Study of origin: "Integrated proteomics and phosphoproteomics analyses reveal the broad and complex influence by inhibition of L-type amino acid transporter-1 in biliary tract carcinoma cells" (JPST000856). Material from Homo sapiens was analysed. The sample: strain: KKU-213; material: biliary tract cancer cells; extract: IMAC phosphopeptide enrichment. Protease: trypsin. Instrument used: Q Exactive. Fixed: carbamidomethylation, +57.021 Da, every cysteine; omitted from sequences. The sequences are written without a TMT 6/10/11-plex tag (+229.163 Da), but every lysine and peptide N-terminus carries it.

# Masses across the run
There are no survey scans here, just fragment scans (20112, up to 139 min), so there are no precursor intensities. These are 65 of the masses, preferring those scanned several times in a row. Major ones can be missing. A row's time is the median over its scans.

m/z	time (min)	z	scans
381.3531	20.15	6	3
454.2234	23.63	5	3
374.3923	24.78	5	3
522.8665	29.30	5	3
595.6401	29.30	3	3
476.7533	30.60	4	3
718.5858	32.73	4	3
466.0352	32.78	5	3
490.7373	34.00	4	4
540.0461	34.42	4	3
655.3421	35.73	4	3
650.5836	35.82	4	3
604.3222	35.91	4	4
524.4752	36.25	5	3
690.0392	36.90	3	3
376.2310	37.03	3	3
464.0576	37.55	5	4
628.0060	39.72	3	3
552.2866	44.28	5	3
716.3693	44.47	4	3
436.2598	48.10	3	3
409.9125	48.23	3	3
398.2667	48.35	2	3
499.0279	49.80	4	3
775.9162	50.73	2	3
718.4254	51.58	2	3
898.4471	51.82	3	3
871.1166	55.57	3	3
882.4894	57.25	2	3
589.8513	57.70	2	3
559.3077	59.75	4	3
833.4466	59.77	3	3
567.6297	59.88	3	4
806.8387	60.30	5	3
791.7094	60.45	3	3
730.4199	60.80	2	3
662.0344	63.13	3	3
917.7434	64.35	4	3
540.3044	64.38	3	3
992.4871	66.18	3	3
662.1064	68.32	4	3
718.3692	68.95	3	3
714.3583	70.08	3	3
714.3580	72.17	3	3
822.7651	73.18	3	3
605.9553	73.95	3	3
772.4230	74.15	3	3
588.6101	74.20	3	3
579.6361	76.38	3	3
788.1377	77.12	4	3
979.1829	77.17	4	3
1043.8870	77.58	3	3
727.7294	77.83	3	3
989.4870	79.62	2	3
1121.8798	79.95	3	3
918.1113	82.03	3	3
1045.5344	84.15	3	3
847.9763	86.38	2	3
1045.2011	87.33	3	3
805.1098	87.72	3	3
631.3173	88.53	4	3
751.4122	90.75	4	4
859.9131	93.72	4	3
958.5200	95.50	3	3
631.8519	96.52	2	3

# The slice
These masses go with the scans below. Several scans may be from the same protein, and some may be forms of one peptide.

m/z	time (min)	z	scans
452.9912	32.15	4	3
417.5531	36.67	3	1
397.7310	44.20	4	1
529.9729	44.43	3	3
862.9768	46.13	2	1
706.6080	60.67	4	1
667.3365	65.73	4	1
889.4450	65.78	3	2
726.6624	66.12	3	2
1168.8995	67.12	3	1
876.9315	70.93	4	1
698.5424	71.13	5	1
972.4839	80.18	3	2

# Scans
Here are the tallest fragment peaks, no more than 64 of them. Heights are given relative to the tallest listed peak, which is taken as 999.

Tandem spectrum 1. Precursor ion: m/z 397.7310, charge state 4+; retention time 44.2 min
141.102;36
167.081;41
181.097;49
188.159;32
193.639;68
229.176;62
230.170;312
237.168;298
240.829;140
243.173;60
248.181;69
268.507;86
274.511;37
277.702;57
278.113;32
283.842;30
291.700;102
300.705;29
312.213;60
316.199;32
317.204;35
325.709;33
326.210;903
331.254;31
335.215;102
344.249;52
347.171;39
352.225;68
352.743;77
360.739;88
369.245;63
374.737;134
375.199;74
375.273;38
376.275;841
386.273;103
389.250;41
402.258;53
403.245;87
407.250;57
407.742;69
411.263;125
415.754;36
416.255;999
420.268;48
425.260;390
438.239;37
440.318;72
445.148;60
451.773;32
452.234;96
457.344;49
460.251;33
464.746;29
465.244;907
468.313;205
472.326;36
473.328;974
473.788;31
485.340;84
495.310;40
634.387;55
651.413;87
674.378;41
Peak annotations:
376.275: y1 +K
473.328: y2 +P
237.168: y2 2+
386.273: b1 +R
193.639: b1 2+
485.340: b2 +V
243.173: b2 2+
291.700: b3 2+ +P
375.199: b4 2+ +S(+79.97)
468.313: b2-NH3
651.413: b4-H3PO4
326.210: b4-H3PO4 2+
374.737: b5-H3PO4 2+
425.260: b6-H3PO4 2+
465.244: b6-H2O 2+
473.788: b7-H3PO4 2+
457.344: a2
230.170: tag ion
Candidate: RVPS(+79.97)PTPAPK, firm
Protein: Serine/arginine repetitive matrix protein 2 (SRRM2, Q9UQ35)

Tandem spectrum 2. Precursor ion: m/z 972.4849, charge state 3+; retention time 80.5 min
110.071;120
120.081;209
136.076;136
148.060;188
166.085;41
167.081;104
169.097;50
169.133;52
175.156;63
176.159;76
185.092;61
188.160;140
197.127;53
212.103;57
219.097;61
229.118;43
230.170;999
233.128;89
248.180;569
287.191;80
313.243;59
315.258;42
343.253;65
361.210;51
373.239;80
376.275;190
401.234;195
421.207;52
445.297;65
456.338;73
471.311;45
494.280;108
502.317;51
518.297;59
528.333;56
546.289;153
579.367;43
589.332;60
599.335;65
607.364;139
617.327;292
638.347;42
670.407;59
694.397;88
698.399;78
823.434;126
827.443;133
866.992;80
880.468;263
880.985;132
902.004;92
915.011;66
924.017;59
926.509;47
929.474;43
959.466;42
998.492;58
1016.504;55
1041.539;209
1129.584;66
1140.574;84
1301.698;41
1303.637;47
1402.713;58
Peak annotations:
166.085: y1 +F
421.207: y4 +PSA
361.210: b1 +M
546.289: b3 +GQ
617.327: b4 +A
929.474: b7 +PSQ
1016.504: b8 +S
1129.584: b9 +L
998.492: b8-H2O
518.297: a3
589.332: a4
120.081: Imm-F
230.170: tag ion
Candidate: MGQAPSQSLLPPAQDQPRS(+79.97)PVPSAF, tentative; else MGQAPSQSLLPPAQDQPRSPVPS(+79.97)AF, speculative
Protein: Serine/arginine repetitive matrix protein 2 (SRRM2, Q9UQ35)

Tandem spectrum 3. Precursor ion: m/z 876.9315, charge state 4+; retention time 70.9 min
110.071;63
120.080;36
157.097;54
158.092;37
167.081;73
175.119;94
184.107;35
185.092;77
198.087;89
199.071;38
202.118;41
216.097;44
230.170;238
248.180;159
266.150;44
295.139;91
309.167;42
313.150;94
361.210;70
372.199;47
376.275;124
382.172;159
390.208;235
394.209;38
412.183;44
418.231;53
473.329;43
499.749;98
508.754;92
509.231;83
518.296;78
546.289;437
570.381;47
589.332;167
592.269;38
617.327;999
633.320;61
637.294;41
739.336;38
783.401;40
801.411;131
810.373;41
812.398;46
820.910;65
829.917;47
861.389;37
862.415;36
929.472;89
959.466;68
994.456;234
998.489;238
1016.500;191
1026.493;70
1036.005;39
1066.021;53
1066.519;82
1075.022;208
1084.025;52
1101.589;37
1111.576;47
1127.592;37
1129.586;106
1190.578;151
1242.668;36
Peak annotations:
175.119: y1 +R
390.208: y3 +QS
592.269: y5 +SD
739.336: y6 +F
810.373: y7 +A
994.456: y9 +PS
1190.578: y11 +PV
829.917: y15 2+
361.210: b1 +M
418.231: b2 +G
546.289: b3 +Q
617.327: b4 +A
158.092: y1-NH3
372.199: y3-H2O
820.910: y15-H2O 2+
1026.493: y19-H2O 2+
783.401: b6-H3PO4
998.489: b8-H3PO4
1111.576: b9-H3PO4
518.296: a3
589.332: a4
157.097: internal SP-CO
167.081: internal SP-H2O
185.092: internal SP
198.087: internal QS-H2O
216.097: internal QS
412.183: internal PAQD
637.294: internal PAQDQP
120.080: Imm-F
230.170: tag ion
Candidate: MGQAPS(+79.97)QSLLP(+15.99)PAQDQPRSPVPSAFSDQSR, tentative; else MGQAPS(+79.97)QSLLPP(+15.99)AQDQPRSPVPSAFSDQSR, tentative; else MGQAPS(+79.97)QSLLPPAQDQP(+15.99)RSPVPSAFSDQSR, speculative
Protein: Serine/arginine repetitive matrix protein 2 (SRRM2, Q9UQ35)

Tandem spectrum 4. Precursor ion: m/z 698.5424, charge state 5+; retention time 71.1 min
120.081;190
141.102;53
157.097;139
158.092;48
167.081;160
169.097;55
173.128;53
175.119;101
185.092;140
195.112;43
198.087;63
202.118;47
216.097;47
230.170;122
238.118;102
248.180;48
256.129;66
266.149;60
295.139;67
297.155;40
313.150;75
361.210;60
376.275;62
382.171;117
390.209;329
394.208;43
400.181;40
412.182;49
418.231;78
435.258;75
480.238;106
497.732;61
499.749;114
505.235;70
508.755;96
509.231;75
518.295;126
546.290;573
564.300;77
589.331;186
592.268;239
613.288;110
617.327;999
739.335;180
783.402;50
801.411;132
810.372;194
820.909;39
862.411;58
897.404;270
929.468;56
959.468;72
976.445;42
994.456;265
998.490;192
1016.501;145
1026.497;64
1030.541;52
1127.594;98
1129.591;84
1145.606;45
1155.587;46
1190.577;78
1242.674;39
Peak annotations:
175.119: y1 +R
390.209: y3 +QS
505.235: y4 +D
592.268: y5 +S
739.335: y6 +F
810.372: y7 +A
897.404: y8 +S
994.456: y9 +P
497.732: y9 2+
1190.577: y11 +PV
361.210: b1 +M
418.231: b2 +G
546.290: b3 +Q
617.327: b4 +A
801.411: b6 +PS
929.468: b7 +Q
1016.501: b8 +S
1129.591: b9 +L
1242.674: b10 +L
158.092: y1-NH3
976.445: y9-H2O
820.909: y15-H3PO4 2+
1026.497: y19-H3PO4 2+
783.402: b6-H2O
998.490: b8-H2O
518.295: a3
589.331: a4
141.102: internal AP-CO
157.097: internal PS-CO
167.081: internal PS-H2O
169.097: internal AP
185.092: internal PS
195.112: internal PP
198.087: internal SQ-H2O
216.097: internal SQ
238.118: internal APS-H2O
256.129: internal APS
266.149: internal PPA
295.139: internal PSQ-H2O
297.155: internal QAP
313.150: internal PSQ
394.208: internal PPAQ
400.181: internal PSQS
412.182: internal PAQD
509.231: internal PPAQD
120.081: Imm-F
230.170: tag ion
Candidate: MGQAPSQSLLPPAQDQPRS(+79.97)PVPSAFSDQSR, firm
Protein: Serine/arginine repetitive matrix protein 2 (SRRM2, Q9UQ35)

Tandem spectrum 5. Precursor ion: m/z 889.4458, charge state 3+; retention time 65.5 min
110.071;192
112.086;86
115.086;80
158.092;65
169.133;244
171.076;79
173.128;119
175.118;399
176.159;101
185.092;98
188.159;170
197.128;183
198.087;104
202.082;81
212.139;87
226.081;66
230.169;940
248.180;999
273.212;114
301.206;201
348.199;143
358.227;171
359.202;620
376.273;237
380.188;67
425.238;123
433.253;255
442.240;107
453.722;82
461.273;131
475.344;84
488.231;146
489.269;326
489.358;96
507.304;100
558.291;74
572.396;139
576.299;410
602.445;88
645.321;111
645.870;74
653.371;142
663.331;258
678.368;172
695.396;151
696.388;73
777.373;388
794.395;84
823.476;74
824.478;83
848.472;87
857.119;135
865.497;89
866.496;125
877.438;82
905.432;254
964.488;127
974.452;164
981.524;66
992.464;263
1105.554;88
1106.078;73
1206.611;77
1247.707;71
Peak annotations:
175.118: y1 +R
359.202: y3 +PS
301.206: b1 +A
358.227: b2 +G
489.269: b3 +M
576.299: b4 +S
663.331: b5 +S
777.373: b6 +N
905.432: b7 +Q
992.464: b8 +S
1105.554: b9 +I
158.092: y1-NH3
442.240: y4-H3PO4
695.396: y6-H3PO4
348.199: y6-H3PO4 2+
865.497: y8-H3PO4
433.253: y8-H3PO4 2+
558.291: b4-H2O
645.321: b5-H2O
974.452: b8-H2O
273.212: a1
461.273: a3
877.438: a7
169.133: internal PV-CO
185.092: internal SP
197.128: internal PV
202.082: internal SN
425.238: internal PVLD
112.086: Imm-R-NH3
230.169: tag ion
Candidate: AGMSSNQSISSPVLDAVPRT(+79.97)PSR, firm
Protein: Serine/arginine repetitive matrix protein 2 (SRRM2, Q9UQ35)

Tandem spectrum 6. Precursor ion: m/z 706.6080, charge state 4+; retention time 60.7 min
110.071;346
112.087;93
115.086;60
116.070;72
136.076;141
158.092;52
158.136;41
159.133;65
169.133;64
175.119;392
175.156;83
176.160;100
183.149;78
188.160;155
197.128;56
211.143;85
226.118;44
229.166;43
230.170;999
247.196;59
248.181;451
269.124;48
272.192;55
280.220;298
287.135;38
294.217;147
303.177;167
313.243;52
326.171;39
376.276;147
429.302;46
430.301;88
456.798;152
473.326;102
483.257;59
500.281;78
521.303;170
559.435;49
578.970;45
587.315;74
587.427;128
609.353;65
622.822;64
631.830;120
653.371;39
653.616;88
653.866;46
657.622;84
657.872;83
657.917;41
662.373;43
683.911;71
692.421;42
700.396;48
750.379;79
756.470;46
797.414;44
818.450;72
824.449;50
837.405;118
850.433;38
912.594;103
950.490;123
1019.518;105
Peak annotations:
175.119: y1 +R
500.281: y4 +PVE
587.315: y5 +S
750.379: y6 +Y
837.405: y7 +S
950.490: y8 +L
587.427: b1 +K
294.217: b1 2+
912.594: b4 +PID
456.798: b4 2+
692.421: b8 2+
158.092: y1-NH3
287.135: y2-NH3
483.257: y4-NH3
1019.518: y9-H3PO4
683.911: b8-NH3 2+
559.435: a1
326.171: internal PID
112.087: Imm-R-NH3
136.076: Imm-Y
230.170: tag ion
Candidate: KPIDSLRDS(+79.97)RS(+79.97)LSYSPVER, tentative; else KPIDS(+79.97)LRDSRS(+79.97)LSYSPVER, tentative; else KPIDS(+79.97)LRDS(+79.97)RSLSYSPVER, speculative
Protein: Serine/arginine repetitive matrix protein 2 (SRRM2, Q9UQ35)

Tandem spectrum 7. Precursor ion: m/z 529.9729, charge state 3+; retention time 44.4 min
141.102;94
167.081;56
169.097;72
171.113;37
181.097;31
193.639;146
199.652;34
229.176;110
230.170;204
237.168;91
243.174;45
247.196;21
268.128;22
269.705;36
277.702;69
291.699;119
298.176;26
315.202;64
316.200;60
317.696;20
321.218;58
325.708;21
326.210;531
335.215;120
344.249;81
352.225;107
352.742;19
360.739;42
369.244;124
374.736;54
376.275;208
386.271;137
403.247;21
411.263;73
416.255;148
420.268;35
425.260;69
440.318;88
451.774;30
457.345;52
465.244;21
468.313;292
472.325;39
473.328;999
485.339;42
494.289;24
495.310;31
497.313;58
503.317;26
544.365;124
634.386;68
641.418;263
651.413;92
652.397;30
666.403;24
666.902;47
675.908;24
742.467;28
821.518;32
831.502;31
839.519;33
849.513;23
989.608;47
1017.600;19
Same neutral mass as scan 1, in a different charge state and at about the same time. Recurring here: scan 1's b1, b1 2+, b2, b2 2+, b3 2+, y1, y2 and y2 2+.
Peak annotations:
376.275: y1 +K
473.328: y2 +P
237.168: y2 2+
544.365: y3 +A
641.418: y4 +P
742.467: y5 +T
839.519: y6 +P
386.271: b1 +R
193.639: b1 2+
485.339: b2 +V
243.174: b2 2+
291.699: b3 2+ +P
468.313: b2-NH3
651.413: b4-H3PO4
326.210: b4-H3PO4 2+
374.736: b5-H3PO4 2+
849.513: b6-H3PO4
425.260: b6-H3PO4 2+
465.244: b6-H2O 2+
1017.600: b8-H3PO4
457.345: a2
497.313: precursor-H3PO4 3+
141.102: internal PA-CO
169.097: internal PA
230.170: tag ion
Candidate: RVPS(+79.97)PTPAPK, firm
Protein: Serine/arginine repetitive matrix protein 2 (SRRM2, Q9UQ35)

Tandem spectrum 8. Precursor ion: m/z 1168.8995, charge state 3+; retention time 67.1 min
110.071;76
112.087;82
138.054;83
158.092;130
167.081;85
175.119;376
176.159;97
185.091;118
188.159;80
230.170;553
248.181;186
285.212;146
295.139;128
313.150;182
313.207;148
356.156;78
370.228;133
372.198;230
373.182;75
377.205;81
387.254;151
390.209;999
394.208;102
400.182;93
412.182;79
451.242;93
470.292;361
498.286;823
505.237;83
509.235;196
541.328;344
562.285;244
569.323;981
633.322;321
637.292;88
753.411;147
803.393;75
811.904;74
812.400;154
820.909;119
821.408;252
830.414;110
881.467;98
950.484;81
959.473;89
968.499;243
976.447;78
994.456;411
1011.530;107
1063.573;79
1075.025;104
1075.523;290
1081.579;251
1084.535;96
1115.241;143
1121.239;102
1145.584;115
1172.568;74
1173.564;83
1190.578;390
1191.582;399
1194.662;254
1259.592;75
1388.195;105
Relative to scan 4, the neutral mass is about 16.00 Da heavier. The peaks in common include scan 4's y1, y3, y4, y9 and y11. Moved by the same mass: scan 4's b1 to 377.205, b3 to 562.285, b4 to 633.322, b9 to 1145.584.
Peak annotations:
175.119: y1 +R
390.209: y3 +QS
505.237: y4 +D
994.456: y9
1190.578: y11 +PV
377.205: b1 +M(+15.99)
562.285: b3 +GQ
633.322: b4 +A
1145.584: b9
158.092: y1-NH3
372.198: y3-H2O
373.182: y3-NH3
976.447: y9-H2O
1075.523: y10-H2O
1172.568: y11-H2O
1259.592: y12-H3PO4
820.909: y15-H3PO4 2+
1075.025: y20-H3PO4 2+
370.228: b2-CH4SO
498.286: b3-CH4SO
569.323: b4-CH4SO
753.411: b6-CH4SO
881.467: b7-CH4SO
968.499: b8-CH4SO
1081.579: b9-CH4SO
1194.662: b10-CH4SO
295.139: internal PSQ-H2O
313.150: internal PSQ
394.208: internal PPAQ
400.182: internal PSQS
412.182: internal PAQD
509.235: internal PPAQD
637.292: internal PPAQDQ
112.087: Imm-R-NH3
230.170: tag ion
1173.564: y11-H2O isotope
1191.582: y11 isotope
Candidate: M(+15.99)GQAPSQSLLPPAQDQPRS(+79.97)PVPSAFSDQSR, good
Protein: Serine/arginine repetitive matrix protein 2 (SRRM2, Q9UQ35)

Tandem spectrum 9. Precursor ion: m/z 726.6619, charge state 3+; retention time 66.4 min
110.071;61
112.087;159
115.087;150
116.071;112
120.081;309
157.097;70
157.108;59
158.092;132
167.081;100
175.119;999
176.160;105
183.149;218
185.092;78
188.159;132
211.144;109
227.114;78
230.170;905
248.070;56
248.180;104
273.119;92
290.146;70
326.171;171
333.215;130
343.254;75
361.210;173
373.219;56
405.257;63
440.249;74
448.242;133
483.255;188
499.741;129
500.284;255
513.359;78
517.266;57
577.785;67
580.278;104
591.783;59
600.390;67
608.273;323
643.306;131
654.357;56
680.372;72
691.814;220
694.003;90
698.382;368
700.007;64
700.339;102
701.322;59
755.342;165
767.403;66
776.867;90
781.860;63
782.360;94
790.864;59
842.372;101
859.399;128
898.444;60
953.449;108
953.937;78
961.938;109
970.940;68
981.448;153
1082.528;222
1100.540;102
Peak annotations:
175.119: y1 +R
290.146: y2 +D
500.284: y4 +PL
698.382: y6 +PT
361.210: b1 +M
448.242: b2 +S
608.273: b3 +C
755.342: b4 +F
842.372: b5 +S
499.741: b6 2+ +R
591.783: b8 2+ +PS
157.108: y1-H2O
158.092: y1-NH3
273.119: y2-NH3
483.255: y4-NH3
680.372: y6-H2O
767.403: y7-H3PO4
898.444: y8-H3PO4
1082.528: y10-H3PO4
981.448: b6-NH3
691.814: b10-H3PO4 2+
790.864: b12-H3PO4 2+
953.449: b15-H3PO4 2+
333.215: a1
580.278: a3
694.003: precursor-H3PO4 3+
157.097: internal PS-CO
167.081: internal PS-H2O
183.149: internal PL-CO
185.092: internal PS
211.144: internal PL
248.070: internal SC
326.171: internal PLD
112.087: Imm-R-NH3
120.081: Imm-F
230.170: tag ion
Candidate: MSCFSRPSMS(+79.97)PTPLDR, firm
Protein: Serine/arginine repetitive matrix protein 2 (SRRM2, Q9UQ35)

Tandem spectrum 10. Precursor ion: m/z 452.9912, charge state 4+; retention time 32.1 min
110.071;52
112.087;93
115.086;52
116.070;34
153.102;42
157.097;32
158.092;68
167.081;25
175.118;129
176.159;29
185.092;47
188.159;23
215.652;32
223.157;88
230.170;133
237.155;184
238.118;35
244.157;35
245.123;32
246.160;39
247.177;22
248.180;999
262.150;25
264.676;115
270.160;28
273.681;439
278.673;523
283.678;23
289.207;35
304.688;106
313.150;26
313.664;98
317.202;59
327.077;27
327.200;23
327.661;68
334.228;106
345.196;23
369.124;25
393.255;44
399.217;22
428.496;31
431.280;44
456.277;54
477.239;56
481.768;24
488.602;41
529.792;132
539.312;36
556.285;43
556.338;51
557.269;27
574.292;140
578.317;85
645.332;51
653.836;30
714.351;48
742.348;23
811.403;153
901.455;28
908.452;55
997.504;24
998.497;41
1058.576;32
Peak annotations:
175.118: y1 +R
262.150: y2 +S
477.239: y4 +SQ
574.292: y5 +P
645.332: y6 +A
158.092: y1-NH3
245.123: y2-NH3
556.285: y5-H2O
557.269: y5-NH3
714.351: y7-H3PO4
811.403: y8-H3PO4
908.452: y9-H3PO4
112.087: Imm-R-NH3
230.170: tag ion
Candidate: ARSRTPPS(+79.97)APSQSR isolated at M+2, fair
Protein: Serine/arginine repetitive matrix protein 2 (SRRM2, Q9UQ35), if the peptide is right

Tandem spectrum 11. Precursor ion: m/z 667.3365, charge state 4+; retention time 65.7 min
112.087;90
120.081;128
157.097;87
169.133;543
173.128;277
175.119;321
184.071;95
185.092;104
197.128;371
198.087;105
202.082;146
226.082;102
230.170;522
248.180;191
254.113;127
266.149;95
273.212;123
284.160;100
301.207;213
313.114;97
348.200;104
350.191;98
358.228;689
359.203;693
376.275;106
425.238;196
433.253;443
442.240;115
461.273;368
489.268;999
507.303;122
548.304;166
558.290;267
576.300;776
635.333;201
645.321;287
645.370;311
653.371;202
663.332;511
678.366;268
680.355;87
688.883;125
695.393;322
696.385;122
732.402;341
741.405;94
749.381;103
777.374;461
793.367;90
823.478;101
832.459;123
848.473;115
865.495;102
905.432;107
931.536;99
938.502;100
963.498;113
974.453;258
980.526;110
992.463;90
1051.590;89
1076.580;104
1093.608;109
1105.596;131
The same neutral mass as scan 5, in a different charge state and at about the same time. Recurring here: scan 5's b3, b4, b5, b6, b7, b8, y1 and y3.
Peak annotations:
175.119: y1 +R
359.203: y3 +PS
793.367: y6 +PRT(+79.97)
301.207: b1 +A
358.228: b2 +G
489.268: b3 +M
576.300: b4 +S
663.332: b5 +S
777.374: b6 +N
905.432: b7 +Q
992.463: b8 +S
442.240: y4-H3PO4
695.393: y6-H3PO4
348.200: y6-H3PO4 2+
865.495: y8-H3PO4
433.253: y8-H3PO4 2+
980.526: y9-H3PO4
1093.608: y10-H3PO4
645.370: y12-H3PO4 2+
688.883: y13-H3PO4 2+
732.402: y14-H3PO4 2+
832.459: y16-H3PO4 2+
558.290: b4-H2O
645.321: b5-H2O
974.453: b8-H2O
273.212: a1
461.273: a3
548.304: a4
635.333: a5
749.381: a6
157.097: internal SP-CO
169.133: internal PV-CO
184.071: internal SN-H2O
185.092: internal SP
197.128: internal PV
202.082: internal SN
266.149: internal SPV-H2O
284.160: internal SPV
425.238: internal PVLD
112.087: Imm-R-NH3
230.170: tag ion
Candidate: AGMSSNQSISSPVLDAVPRT(+79.97)PSR, firm
Protein: Serine/arginine repetitive matrix protein 2 (SRRM2, Q9UQ35)

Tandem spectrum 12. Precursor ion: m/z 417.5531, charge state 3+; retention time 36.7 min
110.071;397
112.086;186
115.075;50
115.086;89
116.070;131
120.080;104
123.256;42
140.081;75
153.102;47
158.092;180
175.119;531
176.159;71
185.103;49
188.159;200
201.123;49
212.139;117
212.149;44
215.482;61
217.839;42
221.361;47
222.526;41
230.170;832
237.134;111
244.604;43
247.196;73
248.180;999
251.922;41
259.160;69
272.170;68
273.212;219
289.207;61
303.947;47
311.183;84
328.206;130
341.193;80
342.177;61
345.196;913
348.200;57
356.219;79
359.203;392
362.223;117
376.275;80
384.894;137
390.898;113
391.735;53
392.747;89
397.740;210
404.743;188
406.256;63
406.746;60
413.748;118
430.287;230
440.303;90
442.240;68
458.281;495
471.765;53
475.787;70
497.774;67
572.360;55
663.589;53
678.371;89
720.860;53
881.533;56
Peak annotations:
175.119: y1 +R
359.203: y3 +PS
345.196: b1 +D
458.281: b2 +I
356.219: b4 2+ +PR
158.092: y1-NH3
341.193: y3-H2O
342.177: y3-NH3
442.240: y4-H3PO4
348.200: y6-H3PO4 2+
404.743: y7-H3PO4 2+
397.740: b5-H3PO4 2+
430.287: a2
384.894: precursor-H3PO4 3+
112.086: Imm-R-NH3
230.170: tag ion
Candidate: DIPRT(+79.97)PSR, firm
Protein: Serine/arginine repetitive matrix protein 2 (SRRM2, Q9UQ35)

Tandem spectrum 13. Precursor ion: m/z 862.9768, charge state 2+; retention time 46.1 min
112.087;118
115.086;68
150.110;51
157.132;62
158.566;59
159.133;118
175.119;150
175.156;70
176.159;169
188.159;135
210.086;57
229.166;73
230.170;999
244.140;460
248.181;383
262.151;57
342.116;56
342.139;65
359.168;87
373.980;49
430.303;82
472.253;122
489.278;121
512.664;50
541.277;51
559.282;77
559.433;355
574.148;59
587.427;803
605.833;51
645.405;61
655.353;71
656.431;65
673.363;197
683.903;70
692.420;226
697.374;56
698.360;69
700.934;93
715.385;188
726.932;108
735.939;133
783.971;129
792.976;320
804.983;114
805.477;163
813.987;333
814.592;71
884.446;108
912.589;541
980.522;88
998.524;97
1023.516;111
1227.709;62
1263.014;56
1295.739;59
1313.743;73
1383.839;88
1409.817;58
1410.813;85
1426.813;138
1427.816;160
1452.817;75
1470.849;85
Peak annotations:
175.119: y1 +R
342.116: y2 +S(+79.97)
587.427: b1 +K
912.589: b4 +PID
1383.839: b8
692.420: b8 2+
244.140: y2-H3PO4
359.168: y3-H3PO4
715.385: y6-H3PO4
472.253: y8-H3PO4 2+
683.903: b8-NH3 2+
726.932: b9-H3PO4 2+
559.433: a1
813.987: precursor-H3PO4 2+
112.087: Imm-R-NH3
230.170: tag ion
Candidate: KPIDSLRDS(+79.97)R, firm
Protein: Serine/arginine repetitive matrix protein 2 (SRRM2, Q9UQ35)

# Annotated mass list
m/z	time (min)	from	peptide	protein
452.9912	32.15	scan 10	ARSRTPPS(+79.97)APSQSR isolated at M+2 (uncertain)	SRRM2, if the peptide is right
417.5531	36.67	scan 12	DIPRT(+79.97)PSR	SRRM2
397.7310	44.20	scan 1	RVPS(+79.97)PTPAPK	SRRM2
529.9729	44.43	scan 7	RVPS(+79.97)PTPAPK	SRRM2
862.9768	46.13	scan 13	KPIDSLRDS(+79.97)R	SRRM2
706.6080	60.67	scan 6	KPIDSLRDS(+79.97)RS(+79.97)LSYSPVER (site uncertain)	SRRM2
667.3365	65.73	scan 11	AGMSSNQSISSPVLDAVPRT(+79.97)PSR	SRRM2
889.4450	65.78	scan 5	AGMSSNQSISSPVLDAVPRT(+79.97)PSR	SRRM2
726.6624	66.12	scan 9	MSCFSRPSMS(+79.97)PTPLDR	SRRM2
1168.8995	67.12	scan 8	M(+15.99)GQAPSQSLLPPAQDQPRS(+79.97)PVPSAFSDQSR	SRRM2
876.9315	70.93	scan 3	MGQAPS(+79.97)QSLLP(+15.99)PAQDQPRSPVPSAFSDQSR (site uncertain)	SRRM2
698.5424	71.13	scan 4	MGQAPSQSLLPPAQDQPRS(+79.97)PVPSAFSDQSR	SRRM2
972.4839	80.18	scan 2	MGQAPSQSLLPPAQDQPRS(+79.97)PVPSAF (site uncertain)	SRRM2

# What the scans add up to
- Scans 1, 2, 3, 4, 5, 6, 7, 8, 9, 11, 12 and 13: 8 peptides of Serine/arginine repetitive matrix protein 2 (SRRM2, Q9UQ35). These scans cover residues 1394-1416, 1468-1475, 2114-2129, 2431-2460, 2578-2587 and 2680-2698 of its 2752 residues. Scan 10 may belong here too.